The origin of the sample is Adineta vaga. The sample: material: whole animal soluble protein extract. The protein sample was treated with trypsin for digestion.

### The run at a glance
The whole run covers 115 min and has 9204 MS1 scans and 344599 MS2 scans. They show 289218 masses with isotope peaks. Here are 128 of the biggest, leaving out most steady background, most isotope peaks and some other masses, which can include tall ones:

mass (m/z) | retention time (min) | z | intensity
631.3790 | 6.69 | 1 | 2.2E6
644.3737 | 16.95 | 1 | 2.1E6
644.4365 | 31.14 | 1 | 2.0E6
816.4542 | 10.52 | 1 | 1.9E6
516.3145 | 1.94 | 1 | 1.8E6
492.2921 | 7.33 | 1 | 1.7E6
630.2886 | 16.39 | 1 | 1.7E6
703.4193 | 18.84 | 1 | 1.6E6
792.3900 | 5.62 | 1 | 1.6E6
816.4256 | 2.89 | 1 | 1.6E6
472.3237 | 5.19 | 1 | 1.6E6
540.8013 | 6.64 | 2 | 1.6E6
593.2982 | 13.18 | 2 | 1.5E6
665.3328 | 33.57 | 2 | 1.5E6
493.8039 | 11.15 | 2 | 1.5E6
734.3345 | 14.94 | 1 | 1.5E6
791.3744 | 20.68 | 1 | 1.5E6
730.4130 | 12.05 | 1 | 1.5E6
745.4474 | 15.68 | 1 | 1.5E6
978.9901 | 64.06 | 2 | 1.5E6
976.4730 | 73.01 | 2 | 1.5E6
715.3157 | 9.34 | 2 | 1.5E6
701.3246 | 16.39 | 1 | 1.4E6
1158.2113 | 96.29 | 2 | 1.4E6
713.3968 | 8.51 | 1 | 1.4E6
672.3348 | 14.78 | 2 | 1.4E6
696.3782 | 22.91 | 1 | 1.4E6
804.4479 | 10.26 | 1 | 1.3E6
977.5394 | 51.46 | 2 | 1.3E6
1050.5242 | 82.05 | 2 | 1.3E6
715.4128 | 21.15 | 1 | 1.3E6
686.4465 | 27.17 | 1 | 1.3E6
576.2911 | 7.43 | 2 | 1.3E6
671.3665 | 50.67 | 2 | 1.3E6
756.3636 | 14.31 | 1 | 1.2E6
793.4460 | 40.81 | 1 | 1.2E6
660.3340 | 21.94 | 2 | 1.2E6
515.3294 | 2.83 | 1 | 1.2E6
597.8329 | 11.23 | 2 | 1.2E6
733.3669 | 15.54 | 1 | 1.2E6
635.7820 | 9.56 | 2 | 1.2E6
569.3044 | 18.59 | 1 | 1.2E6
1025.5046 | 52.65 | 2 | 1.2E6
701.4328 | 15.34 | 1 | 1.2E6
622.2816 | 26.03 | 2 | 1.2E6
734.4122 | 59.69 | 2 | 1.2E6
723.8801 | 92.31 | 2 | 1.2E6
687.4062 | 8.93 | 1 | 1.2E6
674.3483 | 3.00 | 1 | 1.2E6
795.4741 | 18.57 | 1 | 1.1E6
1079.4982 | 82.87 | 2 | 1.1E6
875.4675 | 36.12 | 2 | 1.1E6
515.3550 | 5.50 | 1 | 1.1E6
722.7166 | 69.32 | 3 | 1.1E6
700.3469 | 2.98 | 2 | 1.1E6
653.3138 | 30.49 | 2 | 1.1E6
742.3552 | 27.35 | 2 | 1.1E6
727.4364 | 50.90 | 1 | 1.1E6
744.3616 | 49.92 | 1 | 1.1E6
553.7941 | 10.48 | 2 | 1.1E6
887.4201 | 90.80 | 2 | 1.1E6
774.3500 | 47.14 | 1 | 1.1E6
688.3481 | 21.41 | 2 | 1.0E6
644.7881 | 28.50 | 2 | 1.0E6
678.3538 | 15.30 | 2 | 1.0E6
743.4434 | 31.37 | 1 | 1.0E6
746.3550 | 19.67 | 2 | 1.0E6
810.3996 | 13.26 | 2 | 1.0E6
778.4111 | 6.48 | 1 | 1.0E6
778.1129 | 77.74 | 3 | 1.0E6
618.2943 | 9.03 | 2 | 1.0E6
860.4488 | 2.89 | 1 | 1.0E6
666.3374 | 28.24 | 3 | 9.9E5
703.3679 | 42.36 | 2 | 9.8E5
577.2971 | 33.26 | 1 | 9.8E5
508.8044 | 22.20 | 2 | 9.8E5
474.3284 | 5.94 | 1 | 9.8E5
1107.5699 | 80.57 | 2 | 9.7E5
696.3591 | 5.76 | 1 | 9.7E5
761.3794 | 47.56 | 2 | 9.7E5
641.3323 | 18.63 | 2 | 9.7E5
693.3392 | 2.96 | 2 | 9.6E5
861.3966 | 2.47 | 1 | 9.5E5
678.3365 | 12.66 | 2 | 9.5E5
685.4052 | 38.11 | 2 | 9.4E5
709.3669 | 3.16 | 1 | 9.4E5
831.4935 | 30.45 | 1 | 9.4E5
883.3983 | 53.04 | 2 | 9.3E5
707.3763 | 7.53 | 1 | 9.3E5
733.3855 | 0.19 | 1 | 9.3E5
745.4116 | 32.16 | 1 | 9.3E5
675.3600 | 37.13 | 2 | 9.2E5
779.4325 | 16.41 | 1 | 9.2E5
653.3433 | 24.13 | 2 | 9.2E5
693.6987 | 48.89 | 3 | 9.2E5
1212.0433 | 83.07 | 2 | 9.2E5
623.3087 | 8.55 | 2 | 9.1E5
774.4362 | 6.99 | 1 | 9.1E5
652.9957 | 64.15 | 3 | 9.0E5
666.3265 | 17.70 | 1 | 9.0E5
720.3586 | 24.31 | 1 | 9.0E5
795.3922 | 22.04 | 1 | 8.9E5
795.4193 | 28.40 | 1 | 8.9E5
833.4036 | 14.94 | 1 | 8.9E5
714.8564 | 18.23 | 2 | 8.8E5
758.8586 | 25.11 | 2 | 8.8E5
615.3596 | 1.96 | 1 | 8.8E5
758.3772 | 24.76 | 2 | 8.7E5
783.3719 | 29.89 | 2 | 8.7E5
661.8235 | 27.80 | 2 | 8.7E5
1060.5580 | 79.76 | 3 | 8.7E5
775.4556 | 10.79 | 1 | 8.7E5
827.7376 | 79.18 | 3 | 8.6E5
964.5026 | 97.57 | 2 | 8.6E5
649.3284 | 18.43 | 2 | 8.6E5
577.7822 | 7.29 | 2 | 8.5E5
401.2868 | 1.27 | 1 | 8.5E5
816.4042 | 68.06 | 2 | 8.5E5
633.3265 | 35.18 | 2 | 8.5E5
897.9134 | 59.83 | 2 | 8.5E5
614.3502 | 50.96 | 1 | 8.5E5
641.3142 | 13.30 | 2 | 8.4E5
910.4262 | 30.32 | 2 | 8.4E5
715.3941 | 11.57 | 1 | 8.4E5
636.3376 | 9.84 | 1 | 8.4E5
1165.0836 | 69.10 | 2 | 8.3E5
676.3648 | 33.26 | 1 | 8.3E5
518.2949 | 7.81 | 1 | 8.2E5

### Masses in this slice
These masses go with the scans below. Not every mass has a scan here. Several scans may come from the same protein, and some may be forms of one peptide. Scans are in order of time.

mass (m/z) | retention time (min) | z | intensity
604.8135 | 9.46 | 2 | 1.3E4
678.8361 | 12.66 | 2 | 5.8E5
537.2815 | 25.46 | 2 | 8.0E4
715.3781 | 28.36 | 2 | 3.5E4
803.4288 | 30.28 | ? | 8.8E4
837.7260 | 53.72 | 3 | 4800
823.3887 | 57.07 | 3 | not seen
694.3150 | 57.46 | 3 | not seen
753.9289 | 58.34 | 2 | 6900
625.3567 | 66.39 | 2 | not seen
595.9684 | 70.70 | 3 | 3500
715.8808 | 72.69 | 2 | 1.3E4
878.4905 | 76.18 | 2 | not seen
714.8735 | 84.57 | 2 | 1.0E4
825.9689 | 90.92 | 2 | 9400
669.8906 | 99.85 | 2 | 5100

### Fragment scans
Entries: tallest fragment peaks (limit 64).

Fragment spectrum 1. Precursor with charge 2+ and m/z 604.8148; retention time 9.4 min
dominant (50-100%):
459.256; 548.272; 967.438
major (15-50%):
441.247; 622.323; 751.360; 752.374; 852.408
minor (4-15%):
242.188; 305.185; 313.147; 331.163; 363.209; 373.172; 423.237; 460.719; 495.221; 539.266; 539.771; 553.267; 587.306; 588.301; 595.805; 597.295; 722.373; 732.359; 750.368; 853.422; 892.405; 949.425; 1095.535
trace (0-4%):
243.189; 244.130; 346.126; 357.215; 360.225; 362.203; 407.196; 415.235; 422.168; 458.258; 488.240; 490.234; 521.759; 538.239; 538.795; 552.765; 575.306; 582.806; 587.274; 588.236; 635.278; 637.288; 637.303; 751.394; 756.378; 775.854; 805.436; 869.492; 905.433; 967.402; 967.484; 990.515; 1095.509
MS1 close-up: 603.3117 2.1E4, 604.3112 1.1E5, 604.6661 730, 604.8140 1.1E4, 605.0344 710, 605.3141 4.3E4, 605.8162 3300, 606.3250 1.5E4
Peak labels:
| m/z | ion |
|---|---|
| 305.185 | y3 +TGK |
| 362.203 | y4 +G |
| 459.256 | y5 +P |
| 622.323 | y6 +Y |
| 751.360 | y7 +E |
| 852.408 | y8 +T |
| 967.438 | y9 +D |
| 1095.535 | y10 +K |
| 548.272 | y10^2 |
| 242.188 | b2 +LK |
| 357.215 | b3 +D |
| 458.258 | b4 +T |
| 587.306 | b5 +E |
| 750.368 | b6 +Y |
| 441.247 | y5-H2O |
| 949.425 | y9-H2O |
| 539.266 | y10-H2O^2 |
| 732.359 | b6-H2O |
| 722.373 | a6 |
| 595.805 | parent-H2O^2 |
| 244.130 | int. KD |
| 346.126 | int. DTE |
| 539.771 | y10-H2O^2 isotope |
ID: LKDTEYPGTGK, probability 0.99
Protein: Peptide-methionine (R)-S-oxide reductase (EDS130_LOCUS1797, A0A813P1C8, Adineta ricciae)

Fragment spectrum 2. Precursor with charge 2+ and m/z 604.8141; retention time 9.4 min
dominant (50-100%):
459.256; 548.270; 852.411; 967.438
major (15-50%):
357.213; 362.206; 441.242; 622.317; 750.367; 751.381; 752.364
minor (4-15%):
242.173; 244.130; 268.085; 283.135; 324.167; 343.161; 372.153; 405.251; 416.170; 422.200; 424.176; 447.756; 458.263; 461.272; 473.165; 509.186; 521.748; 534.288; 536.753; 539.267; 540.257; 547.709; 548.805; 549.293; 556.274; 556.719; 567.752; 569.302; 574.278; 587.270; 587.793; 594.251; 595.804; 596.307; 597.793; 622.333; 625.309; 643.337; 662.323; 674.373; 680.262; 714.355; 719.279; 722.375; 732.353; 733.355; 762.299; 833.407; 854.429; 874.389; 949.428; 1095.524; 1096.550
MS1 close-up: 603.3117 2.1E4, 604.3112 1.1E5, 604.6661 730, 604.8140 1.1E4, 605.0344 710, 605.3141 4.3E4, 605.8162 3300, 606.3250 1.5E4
Same precursor as scan 1 and at about the same time. Recurring here: scan 1's b6, y4, y5, y6, y8, y9, y10 and y10^2.
Peak labels:
| m/z | ion |
|---|---|
| 362.206 | y4 |
| 459.256 | y5 +P |
| 622.317 | y6 +Y |
| 852.411 | y8 +TE |
| 967.438 | y9 +D |
| 1095.524 | y10 +K |
| 548.270 | y10^2 |
| 357.213 | b3 +LKD |
| 458.263 | b4 +T |
| 750.367 | b6 +EY |
| 949.428 | y9-H2O |
| 539.267 | y10-H2O^2 |
| 732.353 | b6-H2O |
| 722.375 | a6 |
| 595.804 | parent-H2O^2 |
| 244.130 | int. KD |
| 509.186 | int. DTEY |
ID: LKDTEYPGTGK, probability 0.99
Protein: Peptide-methionine (R)-S-oxide reductase (EDS130_LOCUS1797, A0A813P1C8, Adineta ricciae)

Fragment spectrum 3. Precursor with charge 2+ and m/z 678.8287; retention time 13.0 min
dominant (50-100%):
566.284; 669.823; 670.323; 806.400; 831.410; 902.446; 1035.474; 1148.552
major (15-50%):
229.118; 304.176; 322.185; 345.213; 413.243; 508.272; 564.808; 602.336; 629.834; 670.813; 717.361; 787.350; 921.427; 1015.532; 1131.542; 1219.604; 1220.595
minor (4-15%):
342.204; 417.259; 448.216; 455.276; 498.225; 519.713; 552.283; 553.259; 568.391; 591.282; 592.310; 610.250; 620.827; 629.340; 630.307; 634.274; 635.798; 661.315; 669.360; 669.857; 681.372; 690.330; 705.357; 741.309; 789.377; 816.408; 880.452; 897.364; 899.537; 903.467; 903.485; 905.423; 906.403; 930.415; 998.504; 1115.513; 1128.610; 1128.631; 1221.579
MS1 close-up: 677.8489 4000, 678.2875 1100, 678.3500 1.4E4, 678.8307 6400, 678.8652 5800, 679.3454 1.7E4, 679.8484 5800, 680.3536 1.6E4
Peak labels:
| m/z | ion |
|---|---|
| 705.357 | y6 |
| 806.400 | y7 +T |
| 921.427 | y8 +D |
| 1035.474 | y9 +N |
| 1148.552 | y10 +L |
| 1219.604 | y11 +A |
| 322.185 | b3 +HAL |
| 789.377 | y7-NH3 |
| 1131.542 | y10-NH3 |
| 304.176 | b3-H2O |
| 669.823 | parent-H2O^2 |
| 670.323 | parent-NH3^2 |
ID: HALNDTNESISR, probability 0.70 or HALNDTNESLSR, probability 0.30
The I/L forms fit the peaks equally well.
Protein: RUN and FYVE domain-containing protein 2 (JYZ213_LOCUS35751, A0A815I652, Adineta steineri)

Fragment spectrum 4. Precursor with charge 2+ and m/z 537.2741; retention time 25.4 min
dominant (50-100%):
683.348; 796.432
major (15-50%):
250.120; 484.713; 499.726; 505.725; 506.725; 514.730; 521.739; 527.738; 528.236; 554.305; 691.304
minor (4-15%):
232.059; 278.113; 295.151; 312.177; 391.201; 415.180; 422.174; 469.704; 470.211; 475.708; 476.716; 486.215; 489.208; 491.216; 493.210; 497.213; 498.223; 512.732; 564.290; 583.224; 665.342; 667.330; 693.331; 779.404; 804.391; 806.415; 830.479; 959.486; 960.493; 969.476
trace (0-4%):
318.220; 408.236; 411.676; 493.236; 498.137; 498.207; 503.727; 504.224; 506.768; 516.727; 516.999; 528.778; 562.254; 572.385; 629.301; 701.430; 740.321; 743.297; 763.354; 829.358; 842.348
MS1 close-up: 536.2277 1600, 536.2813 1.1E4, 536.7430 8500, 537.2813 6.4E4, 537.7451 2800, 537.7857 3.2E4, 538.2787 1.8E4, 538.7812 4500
Peak labels:
| m/z | ion |
|---|---|
| 312.177 | y2 +HR |
| 554.305 | y4 +EL |
| 683.348 | y5 +E |
| 796.432 | y6 +I |
| 959.486 | y7 +Y |
| 278.113 | b2 +NY |
| 391.201 | b3 +I |
| 295.151 | y2-NH3 |
| 408.236 | y3-NH3 |
| 665.342 | y5-H2O |
| 779.404 | y6-NH3 |
| 250.120 | a2 |
ID: NYIEELHR, probability 0.85 or something else, probability 0.15
Protein: RUN and FYVE domain-containing protein 2 (JYZ213_LOCUS35751, A0A815I652, Adineta steineri)

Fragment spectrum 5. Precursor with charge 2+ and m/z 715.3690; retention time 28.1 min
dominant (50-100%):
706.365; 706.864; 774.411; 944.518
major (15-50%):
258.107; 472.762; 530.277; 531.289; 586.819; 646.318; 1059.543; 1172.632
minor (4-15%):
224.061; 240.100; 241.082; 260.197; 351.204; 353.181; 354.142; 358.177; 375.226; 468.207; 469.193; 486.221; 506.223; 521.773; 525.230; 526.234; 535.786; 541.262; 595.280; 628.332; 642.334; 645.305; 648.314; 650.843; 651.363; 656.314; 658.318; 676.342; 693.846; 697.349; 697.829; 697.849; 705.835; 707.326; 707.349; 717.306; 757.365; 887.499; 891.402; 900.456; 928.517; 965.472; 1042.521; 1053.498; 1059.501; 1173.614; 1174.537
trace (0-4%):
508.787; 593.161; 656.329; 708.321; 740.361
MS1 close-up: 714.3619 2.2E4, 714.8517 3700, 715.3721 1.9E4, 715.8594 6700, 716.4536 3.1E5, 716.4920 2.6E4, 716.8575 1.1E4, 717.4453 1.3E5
Peak labels:
| m/z | ion |
|---|---|
| 531.289 | y4 |
| 646.318 | y5 +D |
| 774.411 | y6 +K |
| 887.499 | y7 +I |
| 944.518 | y8 +G |
| 472.762 | y8^2 |
| 1059.543 | y9 +D |
| 530.277 | y9^2 |
| 1172.632 | y10 +I |
| 586.819 | y10^2 |
| 650.843 | y11^2 +Q |
| 258.107 | b2 +EQ |
| 486.221 | b4 +ID |
| 656.329 | b6 +GI |
| 1042.521 | y9-NH3 |
| 642.334 | y11-NH3^2 |
| 240.100 | b2-H2O |
| 241.082 | b2-NH3 |
| 353.181 | b3-H2O |
| 468.207 | b4-H2O |
| 469.193 | b4-NH3 |
| 525.230 | b5-H2O |
| 628.332 | a6 |
| 706.365 | parent-H2O^2 |
| 706.864 | parent-NH3^2 |
ID: EQIDGIKDENIR, probability 0.99
Protein: RUN and FYVE domain-containing protein 2 (JYZ213_LOCUS35751, A0A815I652, Adineta steineri)

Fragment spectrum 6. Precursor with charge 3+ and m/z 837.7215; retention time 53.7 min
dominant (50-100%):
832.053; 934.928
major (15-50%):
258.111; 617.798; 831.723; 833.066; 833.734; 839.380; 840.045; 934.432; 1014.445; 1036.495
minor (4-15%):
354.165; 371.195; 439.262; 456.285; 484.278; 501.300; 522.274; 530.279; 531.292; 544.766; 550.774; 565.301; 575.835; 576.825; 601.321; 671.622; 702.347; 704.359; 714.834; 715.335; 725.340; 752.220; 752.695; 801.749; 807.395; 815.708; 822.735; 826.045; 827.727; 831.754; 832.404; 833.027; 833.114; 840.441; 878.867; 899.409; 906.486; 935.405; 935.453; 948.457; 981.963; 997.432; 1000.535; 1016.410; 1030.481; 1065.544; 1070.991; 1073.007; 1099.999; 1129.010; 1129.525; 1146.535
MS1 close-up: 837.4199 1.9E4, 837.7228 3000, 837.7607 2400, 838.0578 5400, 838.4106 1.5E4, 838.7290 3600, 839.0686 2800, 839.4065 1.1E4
Peak labels:
| m/z | ion |
|---|---|
| 531.292 | y5 |
| 807.395 | y7 +FE |
| 906.486 | y8 +V |
| 522.274 | y9^2 +H |
| 550.774 | y10^2 +G |
| 704.359 | y13^2 +GHL |
| 934.432 | y17^2 |
| 1014.445 | y18^2 +C[Carbamidomethyl] |
| 1070.991 | y19^2 +L |
| 258.111 | b2 +[Carbamidomethyl]-AE |
| 371.195 | b3 +I |
| 484.278 | b4 +L |
| 715.335 | b6 +C[Carbamidomethyl]A |
| 456.285 | a4 |
| 831.723 | parent-H2O^3 |
| 832.053 | parent-NH3^3 |
| 934.928 | y17^2 isotope |
ID: [Carbamidomethyl]-AEILC[Carbamidomethyl]ANC[Carbamidomethyl]DGHLGHVFEGEGLR, probability 0.50 or AE[Carbamidomethyl]ILC[Carbamidomethyl]ANC[Carbamidomethyl]DGHLGHVFEGEGLR, probability 0.20 or something else, probability 0.30
The site of the modification is ambiguous.
Protein: Peptide-methionine (R)-S-oxide reductase (EDS130_LOCUS1797, A0A813P1C8, Adineta ricciae), if the peptide is right

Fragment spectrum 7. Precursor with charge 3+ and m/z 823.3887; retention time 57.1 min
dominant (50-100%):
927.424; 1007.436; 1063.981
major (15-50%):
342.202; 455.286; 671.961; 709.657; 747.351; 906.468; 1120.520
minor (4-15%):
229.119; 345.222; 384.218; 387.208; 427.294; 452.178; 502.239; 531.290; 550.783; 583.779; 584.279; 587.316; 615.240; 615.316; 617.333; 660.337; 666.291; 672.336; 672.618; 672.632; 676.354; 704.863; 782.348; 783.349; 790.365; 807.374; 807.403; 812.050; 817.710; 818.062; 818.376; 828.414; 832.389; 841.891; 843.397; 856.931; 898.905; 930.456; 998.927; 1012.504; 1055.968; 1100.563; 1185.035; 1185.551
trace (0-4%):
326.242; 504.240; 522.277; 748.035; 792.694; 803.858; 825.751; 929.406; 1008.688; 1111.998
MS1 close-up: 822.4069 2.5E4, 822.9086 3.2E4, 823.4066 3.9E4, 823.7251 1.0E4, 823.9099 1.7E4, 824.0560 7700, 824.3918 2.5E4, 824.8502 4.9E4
Peak labels:
| m/z | ion |
|---|---|
| 345.222 | y3 +GLR |
| 531.290 | y5 +GE |
| 660.337 | y6 +E |
| 807.403 | y7 +F |
| 906.468 | y8 +V |
| 522.277 | y9^2 +H |
| 1100.563 | y10 +G |
| 550.783 | y10^2 |
| 841.891 | y15^2 |
| 898.905 | y16^2 +N |
| 672.336 | b6 |
| 790.365 | y7-NH3 |
| 817.710 | parent-NH3^3 |
ID: AE[Methyl]ILC[Carbamidomethyl]ANC[Carbamidomethyl]DGHLGHVFEGEGLR, probability 0.35 or something else, probability 0.65
Protein: Peptide-methionine (R)-S-oxide reductase (EDS130_LOCUS1797, A0A813P1C8, Adineta ricciae), if the peptide is right

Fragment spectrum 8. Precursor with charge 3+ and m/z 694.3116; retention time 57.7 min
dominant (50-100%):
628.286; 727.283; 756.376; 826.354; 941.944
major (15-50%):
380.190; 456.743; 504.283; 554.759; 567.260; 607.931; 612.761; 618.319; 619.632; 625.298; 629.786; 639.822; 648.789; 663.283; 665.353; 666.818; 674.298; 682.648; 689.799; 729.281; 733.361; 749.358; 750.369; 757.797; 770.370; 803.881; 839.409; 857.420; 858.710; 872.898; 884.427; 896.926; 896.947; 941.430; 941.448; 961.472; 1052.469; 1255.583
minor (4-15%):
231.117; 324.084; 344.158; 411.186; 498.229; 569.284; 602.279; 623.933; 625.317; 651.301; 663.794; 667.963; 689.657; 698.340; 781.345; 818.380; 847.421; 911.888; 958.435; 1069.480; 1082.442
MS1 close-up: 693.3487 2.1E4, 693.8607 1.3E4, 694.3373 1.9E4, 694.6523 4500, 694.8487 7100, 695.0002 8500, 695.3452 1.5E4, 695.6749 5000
Peak labels: nothing assigned
ID: unidentified

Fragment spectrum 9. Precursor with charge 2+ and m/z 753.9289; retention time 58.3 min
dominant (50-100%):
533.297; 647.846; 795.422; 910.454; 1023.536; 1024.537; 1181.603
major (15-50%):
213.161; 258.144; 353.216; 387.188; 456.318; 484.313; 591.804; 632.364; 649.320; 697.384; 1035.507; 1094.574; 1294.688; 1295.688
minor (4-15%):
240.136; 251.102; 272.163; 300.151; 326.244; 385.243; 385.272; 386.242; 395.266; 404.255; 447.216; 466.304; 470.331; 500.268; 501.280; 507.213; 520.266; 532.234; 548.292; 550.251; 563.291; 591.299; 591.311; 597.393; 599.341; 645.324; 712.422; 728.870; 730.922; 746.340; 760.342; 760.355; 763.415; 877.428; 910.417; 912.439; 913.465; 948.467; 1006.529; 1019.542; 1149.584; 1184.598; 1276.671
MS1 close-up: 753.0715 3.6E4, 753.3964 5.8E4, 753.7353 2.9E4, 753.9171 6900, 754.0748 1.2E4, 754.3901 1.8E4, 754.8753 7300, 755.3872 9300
Peak labels:
| m/z | ion |
|---|---|
| 404.255 | y3 +KEK |
| 533.297 | y4 +E |
| 632.364 | y5 +V |
| 795.422 | y6 +Y |
| 910.454 | y7 +D |
| 1023.536 | y8 +L |
| 1094.574 | y9 +A |
| 1181.603 | y10 +S |
| 591.311 | y10^2 |
| 1294.688 | y11 +L |
| 647.846 | y11^2 |
| 697.384 | y12^2 +V |
| 213.161 | b2 +LV |
| 326.244 | b3 +L |
| 484.313 | b5 +SA |
| 597.393 | b6 +L |
| 712.422 | b7 +D |
| 258.144 | y2-H2O |
| 386.242 | y3-H2O |
| 447.216 | y7-NH3^2 |
| 1006.529 | y8-NH3 |
| 1276.671 | y11-H2O |
| 395.266 | b4-H2O |
| 466.304 | b5-H2O |
| 456.318 | a5 |
| 272.163 | int. LSA |
| 385.243 | int. LSAL |
| 387.188 | int. EKE |
| 1024.537 | y8 isotope |
| 1295.688 | y11 isotope |
ID: LVLSALDYVEKEK, probability 0.99
Protein: Protein NATD1 (EDS130_LOCUS20681, A0A814Q317, Adineta ricciae)

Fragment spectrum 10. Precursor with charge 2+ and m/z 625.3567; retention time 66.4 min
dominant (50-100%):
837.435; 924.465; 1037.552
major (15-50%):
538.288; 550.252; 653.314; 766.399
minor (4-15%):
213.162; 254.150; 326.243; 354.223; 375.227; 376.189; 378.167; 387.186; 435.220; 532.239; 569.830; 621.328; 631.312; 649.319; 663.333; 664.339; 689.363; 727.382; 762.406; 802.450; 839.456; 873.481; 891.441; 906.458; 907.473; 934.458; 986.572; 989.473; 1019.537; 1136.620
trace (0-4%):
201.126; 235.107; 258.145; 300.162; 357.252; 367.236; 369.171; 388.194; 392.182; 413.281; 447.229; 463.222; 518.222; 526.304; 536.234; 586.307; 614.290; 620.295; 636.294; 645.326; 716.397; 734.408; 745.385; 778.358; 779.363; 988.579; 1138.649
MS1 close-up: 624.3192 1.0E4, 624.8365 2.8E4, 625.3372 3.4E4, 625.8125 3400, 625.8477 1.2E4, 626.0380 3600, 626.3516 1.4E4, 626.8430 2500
Against scan 9, the neutral mass is about 257.14 Da lighter. Recurring here: scan 9's b2 and b3. Shifted by that mass: scan 9's y5 to 375.227 (y3 here), y6 to 538.288 (y4 here), y7 to 653.314 (y5 here), y8 to 766.399 (y6 here), y9 to 837.435 (y7 here).
Peak labels:
| m/z | ion |
|---|---|
| 375.227 | y3 +VEK |
| 538.288 | y4 +Y |
| 653.314 | y5 +D |
| 766.399 | y6 +L |
| 837.435 | y7 +A |
| 924.465 | y8 +S |
| 1037.552 | y9 +L |
| 1136.620 | y10 +V |
| 213.162 | b2 +LV |
| 326.243 | b3 +L |
| 258.145 | y2-H2O |
| 636.294 | y5-NH3 |
| 906.458 | y8-H2O |
| 1019.537 | y9-H2O |
| 378.167 | int. DYV |
| 387.186 | int. SALD |
| 392.182 | int. LDY |
| 463.222 | int. ALDY |
ID: LVLSALDYVEK, probability 0.99
Protein: Protein NATD1 (EDS130_LOCUS20681, A0A814Q317, Adineta ricciae)

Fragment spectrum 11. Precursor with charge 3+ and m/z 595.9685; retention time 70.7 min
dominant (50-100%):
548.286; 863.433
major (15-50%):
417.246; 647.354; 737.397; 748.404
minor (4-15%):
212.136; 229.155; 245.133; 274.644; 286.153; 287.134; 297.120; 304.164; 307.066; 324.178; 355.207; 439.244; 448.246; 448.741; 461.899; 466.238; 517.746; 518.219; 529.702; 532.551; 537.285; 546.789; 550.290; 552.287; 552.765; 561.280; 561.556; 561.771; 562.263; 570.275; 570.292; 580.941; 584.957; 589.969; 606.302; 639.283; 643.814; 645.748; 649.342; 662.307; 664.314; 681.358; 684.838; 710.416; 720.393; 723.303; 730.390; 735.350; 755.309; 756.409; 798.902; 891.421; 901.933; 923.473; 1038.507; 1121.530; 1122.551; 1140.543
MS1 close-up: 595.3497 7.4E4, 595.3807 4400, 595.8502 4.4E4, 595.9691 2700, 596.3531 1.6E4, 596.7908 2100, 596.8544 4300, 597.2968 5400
Peak labels:
| m/z | ion |
|---|---|
| 304.164 | y2 +ER |
| 417.246 | y3 +I |
| 548.286 | y4 +M |
| 274.644 | y4^2 |
| 647.354 | y5 +V |
| 324.178 | y5^2 |
| 748.404 | y6 +T |
| 863.433 | y7 +D |
| 287.134 | b3 +ATN |
| 537.285 | b5 +LH |
| 737.397 | b7 +SL |
| 923.473 | b8 +W |
| 1038.507 | b9 +D |
| 570.275 | b10^2 +T |
| 286.153 | y2-H2O |
| 730.390 | y6-H2O |
| 684.838 | y11-H2O^2 |
| 798.902 | y13-NH3^2 |
| 606.302 | b6-H2O |
| 1121.530 | b10-H2O |
| 561.280 | b10-H2O^2 |
| 561.771 | b10-NH3^2 |
| 589.969 | parent-H2O^3 |
| 245.133 | int. MI |
| 466.238 | int. TNLH |
ID: ATNLHSLWDTVMIER, probability 0.99
Protein: Aspergillus nuclease S(1) (EDS130_LOCUS7669, A0A814WNY6, Adineta ricciae)

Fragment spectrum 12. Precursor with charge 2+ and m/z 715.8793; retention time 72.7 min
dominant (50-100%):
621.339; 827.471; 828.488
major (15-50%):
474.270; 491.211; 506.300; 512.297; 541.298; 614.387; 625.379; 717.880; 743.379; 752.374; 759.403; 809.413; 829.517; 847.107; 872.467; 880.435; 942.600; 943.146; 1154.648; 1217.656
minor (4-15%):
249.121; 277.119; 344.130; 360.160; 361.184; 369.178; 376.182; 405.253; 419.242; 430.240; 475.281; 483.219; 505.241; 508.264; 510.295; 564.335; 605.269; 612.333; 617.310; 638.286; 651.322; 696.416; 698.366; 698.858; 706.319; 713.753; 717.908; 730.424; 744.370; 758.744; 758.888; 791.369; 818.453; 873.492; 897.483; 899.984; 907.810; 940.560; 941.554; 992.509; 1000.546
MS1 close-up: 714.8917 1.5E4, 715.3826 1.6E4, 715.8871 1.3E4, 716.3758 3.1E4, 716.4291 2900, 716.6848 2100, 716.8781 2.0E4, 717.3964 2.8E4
Peak labels:
| m/z | ion |
|---|---|
| 730.424 | y6 |
| 827.471 | y7 +P |
| 940.560 | y8 +L |
| 1154.648 | y10 +VD |
| 277.119 | b2 +FE |
| 376.182 | b3 +V |
| 491.211 | b4 +D |
| 249.121 | a2 |
| 941.554 | y8 isotope |
ID: FEVDLPQVTNLR, probability 0.65 or something else, probability 0.35
Protein: Uncharacterized protein (EDS130_LOCUS27457, A0A814Z9W7, Adineta ricciae), if the peptide is right

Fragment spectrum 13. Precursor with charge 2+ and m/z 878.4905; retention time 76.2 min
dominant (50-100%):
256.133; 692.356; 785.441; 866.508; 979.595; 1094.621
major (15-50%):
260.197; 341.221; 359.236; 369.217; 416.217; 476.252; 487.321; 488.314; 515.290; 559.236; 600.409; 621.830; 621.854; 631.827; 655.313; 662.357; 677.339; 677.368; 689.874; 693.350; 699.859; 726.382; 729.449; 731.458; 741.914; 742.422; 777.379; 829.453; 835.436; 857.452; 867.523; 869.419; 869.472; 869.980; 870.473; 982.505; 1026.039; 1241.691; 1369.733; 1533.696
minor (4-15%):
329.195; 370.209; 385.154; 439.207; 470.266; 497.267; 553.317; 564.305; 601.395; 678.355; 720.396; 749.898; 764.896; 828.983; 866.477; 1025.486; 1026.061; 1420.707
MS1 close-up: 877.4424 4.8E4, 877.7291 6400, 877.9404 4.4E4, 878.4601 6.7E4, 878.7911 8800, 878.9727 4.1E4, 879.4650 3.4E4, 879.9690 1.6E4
Peak labels:
| m/z | ion |
|---|---|
| 260.197 | y2 +IK |
| 487.321 | y4 +NL |
| 600.409 | y5 +L |
| 729.449 | y6 +E |
| 866.508 | y7 +H |
| 979.595 | y8 +I |
| 1094.621 | y9 +D |
| 1241.691 | y10 +F |
| 1369.733 | y11 +Q |
| 741.914 | y12^2 +L |
| 785.441 | y13^2 +S |
| 515.290 | b5 |
| 662.357 | b6 +F |
| 777.379 | b7 +D |
| 692.356 | b12^2 |
| 256.133 | b3-H2O |
| 369.217 | b4-H2O |
| 497.267 | b5-H2O |
| 869.472 | parent-H2O^2 |
| 869.980 | parent-NH3^2 |
| 341.221 | int. LNL |
| 416.217 | int. SSLQ |
| 476.252 | int. SLQF |
ID: VSSLQFDIHELNLIK, probability 0.99
Protein: RUN and FYVE domain-containing protein 2 (JYZ213_LOCUS35751, A0A815I652, Adineta steineri)

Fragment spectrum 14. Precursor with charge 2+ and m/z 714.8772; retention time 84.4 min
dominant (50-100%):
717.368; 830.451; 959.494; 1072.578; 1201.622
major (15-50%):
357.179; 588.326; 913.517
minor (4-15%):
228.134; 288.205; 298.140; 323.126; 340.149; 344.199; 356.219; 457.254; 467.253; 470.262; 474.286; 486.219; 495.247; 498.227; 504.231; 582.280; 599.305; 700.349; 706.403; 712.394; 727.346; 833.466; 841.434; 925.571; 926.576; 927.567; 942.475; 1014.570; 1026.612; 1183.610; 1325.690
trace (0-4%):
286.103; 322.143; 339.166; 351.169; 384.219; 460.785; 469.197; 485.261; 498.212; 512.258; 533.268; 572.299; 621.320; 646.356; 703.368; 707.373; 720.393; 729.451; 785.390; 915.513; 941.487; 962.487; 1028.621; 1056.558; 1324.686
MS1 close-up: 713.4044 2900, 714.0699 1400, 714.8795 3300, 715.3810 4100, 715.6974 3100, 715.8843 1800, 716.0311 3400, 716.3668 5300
Peak labels:
| m/z | ion |
|---|---|
| 288.205 | y2 +VR[Methyl] |
| 474.286 | y3 +W |
| 588.326 | y4 +N |
| 717.368 | y5 +E |
| 830.451 | y6 +I |
| 959.494 | y7 +E |
| 1072.578 | y8 +L |
| 1201.622 | y9 +E |
| 228.134 | b2 +NL |
| 357.179 | b3 +E |
| 470.262 | b4 +L |
| 599.305 | b5 +E |
| 712.394 | b6 +I |
| 841.434 | b7 +E |
| 457.254 | y3-NH3 |
| 700.349 | y5-NH3 |
| 941.487 | y7-H2O |
| 942.475 | y7-NH3 |
| 1183.610 | y9-H2O |
| 339.166 | b3-H2O |
| 340.149 | b3-NH3 |
| 582.280 | b5-NH3 |
| 356.219 | int. LEL |
| 485.261 | int. LELE |
| 486.219 | int. EIEN |
ID: NLELEIENWVR[Methyl], probability 0.90
Protein: Uncharacterized protein (EDS130_LOCUS3992, A0A813QSQ3, Adineta ricciae)

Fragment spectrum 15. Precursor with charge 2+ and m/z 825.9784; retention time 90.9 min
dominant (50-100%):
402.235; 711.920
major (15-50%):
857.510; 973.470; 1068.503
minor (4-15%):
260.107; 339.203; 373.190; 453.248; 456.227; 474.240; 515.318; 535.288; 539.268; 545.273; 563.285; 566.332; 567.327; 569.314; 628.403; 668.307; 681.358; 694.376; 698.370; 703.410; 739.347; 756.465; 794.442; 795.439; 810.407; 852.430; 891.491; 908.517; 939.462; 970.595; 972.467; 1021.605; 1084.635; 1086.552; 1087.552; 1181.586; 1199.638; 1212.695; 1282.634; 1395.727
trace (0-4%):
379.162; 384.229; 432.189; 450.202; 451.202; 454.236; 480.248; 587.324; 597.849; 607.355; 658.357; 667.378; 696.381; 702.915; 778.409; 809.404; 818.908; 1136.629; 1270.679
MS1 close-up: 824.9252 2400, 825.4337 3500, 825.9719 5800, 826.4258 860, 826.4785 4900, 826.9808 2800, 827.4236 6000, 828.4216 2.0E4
Peak labels: nothing assigned
ID: no peptide assigned

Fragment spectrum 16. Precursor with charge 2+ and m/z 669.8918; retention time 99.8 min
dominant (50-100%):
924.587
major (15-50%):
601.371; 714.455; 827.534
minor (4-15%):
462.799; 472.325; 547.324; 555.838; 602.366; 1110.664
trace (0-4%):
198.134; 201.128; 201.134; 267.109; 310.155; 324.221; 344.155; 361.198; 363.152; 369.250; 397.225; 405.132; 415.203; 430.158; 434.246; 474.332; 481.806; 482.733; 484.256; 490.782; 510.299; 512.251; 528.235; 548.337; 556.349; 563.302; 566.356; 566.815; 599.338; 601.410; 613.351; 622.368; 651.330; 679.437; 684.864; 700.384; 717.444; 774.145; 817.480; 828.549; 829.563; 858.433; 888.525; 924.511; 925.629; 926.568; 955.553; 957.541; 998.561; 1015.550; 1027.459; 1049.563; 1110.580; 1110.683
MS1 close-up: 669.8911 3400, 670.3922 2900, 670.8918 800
Peak labels:
| m/z | ion |
|---|---|
| 472.325 | y4 |
| 601.371 | y5 +E |
| 714.455 | y6 +I |
| 827.534 | y7 +L |
| 924.587 | y8 +P |
| 462.799 | y8^2 |
| 1110.664 | y9 +W |
| 555.838 | y9^2 |
| 415.203 | b3 +DLW |
| 512.251 | b4 +P |
| 547.324 | y9-NH3^2 |
| 484.256 | a4 |
| 397.225 | int. LWP |
| 566.356 | int. PLIEL |
| 679.437 | int. PLIELI |
ID: DLWPLIELIAR, probability 0.99
Protein: RUN and FYVE domain-containing protein 2 (JYZ213_LOCUS35751, A0A815I652, Adineta steineri)

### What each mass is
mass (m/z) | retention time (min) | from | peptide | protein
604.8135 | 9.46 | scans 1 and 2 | LKDTEYPGTGK | Peptide-methionine (R)-S-oxide reductase (A0A813P1C8)
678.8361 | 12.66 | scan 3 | HALNDTNESISR (I or L uncertain) | RUN and FYVE domain-containing protein 2 (A0A815I652)
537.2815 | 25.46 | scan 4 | NYIEELHR | RUN and FYVE domain-containing protein 2 (A0A815I652)
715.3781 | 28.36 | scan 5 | EQIDGIKDENIR | RUN and FYVE domain-containing protein 2 (A0A815I652)
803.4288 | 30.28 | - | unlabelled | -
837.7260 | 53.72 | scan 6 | [Carbamidomethyl]-AEILC[Carbamidomethyl]ANC[Carbamidomethyl]DGHLGHVFEGEGLR (uncertain) | Peptide-methionine (R)-S-oxide reductase (A0A813P1C8), if the peptide is right
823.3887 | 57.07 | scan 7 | AE[Methyl]ILC[Carbamidomethyl]ANC[Carbamidomethyl]DGHLGHVFEGEGLR (only a guess) | Peptide-methionine (R)-S-oxide reductase (A0A813P1C8), if the peptide is right
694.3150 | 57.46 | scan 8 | unlabelled | -
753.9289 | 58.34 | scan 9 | LVLSALDYVEKEK | Protein NATD1 (A0A814Q317)
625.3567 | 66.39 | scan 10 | LVLSALDYVEK | Protein NATD1 (A0A814Q317)
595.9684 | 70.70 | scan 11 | ATNLHSLWDTVMIER | Aspergillus nuclease S(1) (A0A814WNY6)
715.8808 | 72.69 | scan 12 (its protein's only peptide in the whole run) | FEVDLPQVTNLR (uncertain) | Uncharacterized protein (A0A814Z9W7), if the peptide is right (rests on one peptide)
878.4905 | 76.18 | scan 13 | VSSLQFDIHELNLIK | RUN and FYVE domain-containing protein 2 (A0A815I652)
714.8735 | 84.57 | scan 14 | NLELEIENWVR[Methyl] | Uncharacterized protein (A0A813QSQ3)
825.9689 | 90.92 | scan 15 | unlabelled | -
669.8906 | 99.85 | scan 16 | DLWPLIELIAR | RUN and FYVE domain-containing protein 2 (A0A815I652)

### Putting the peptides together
- Scans 3, 4, 5, 13 and 16: 5 peptides of RUN and FYVE domain-containing protein 2 (JYZ213_LOCUS35751, A0A815I652, Adineta steineri). These scans cover residues 92-102, 282-289, 605-616, 664-675 and 712-726 of its 851 residues.
- Scans 9 and 10: 2 peptides of Protein NATD1 (EDS130_LOCUS20681, A0A814Q317, Adineta ricciae). These scans cover residues 55-67 of its 95 residues.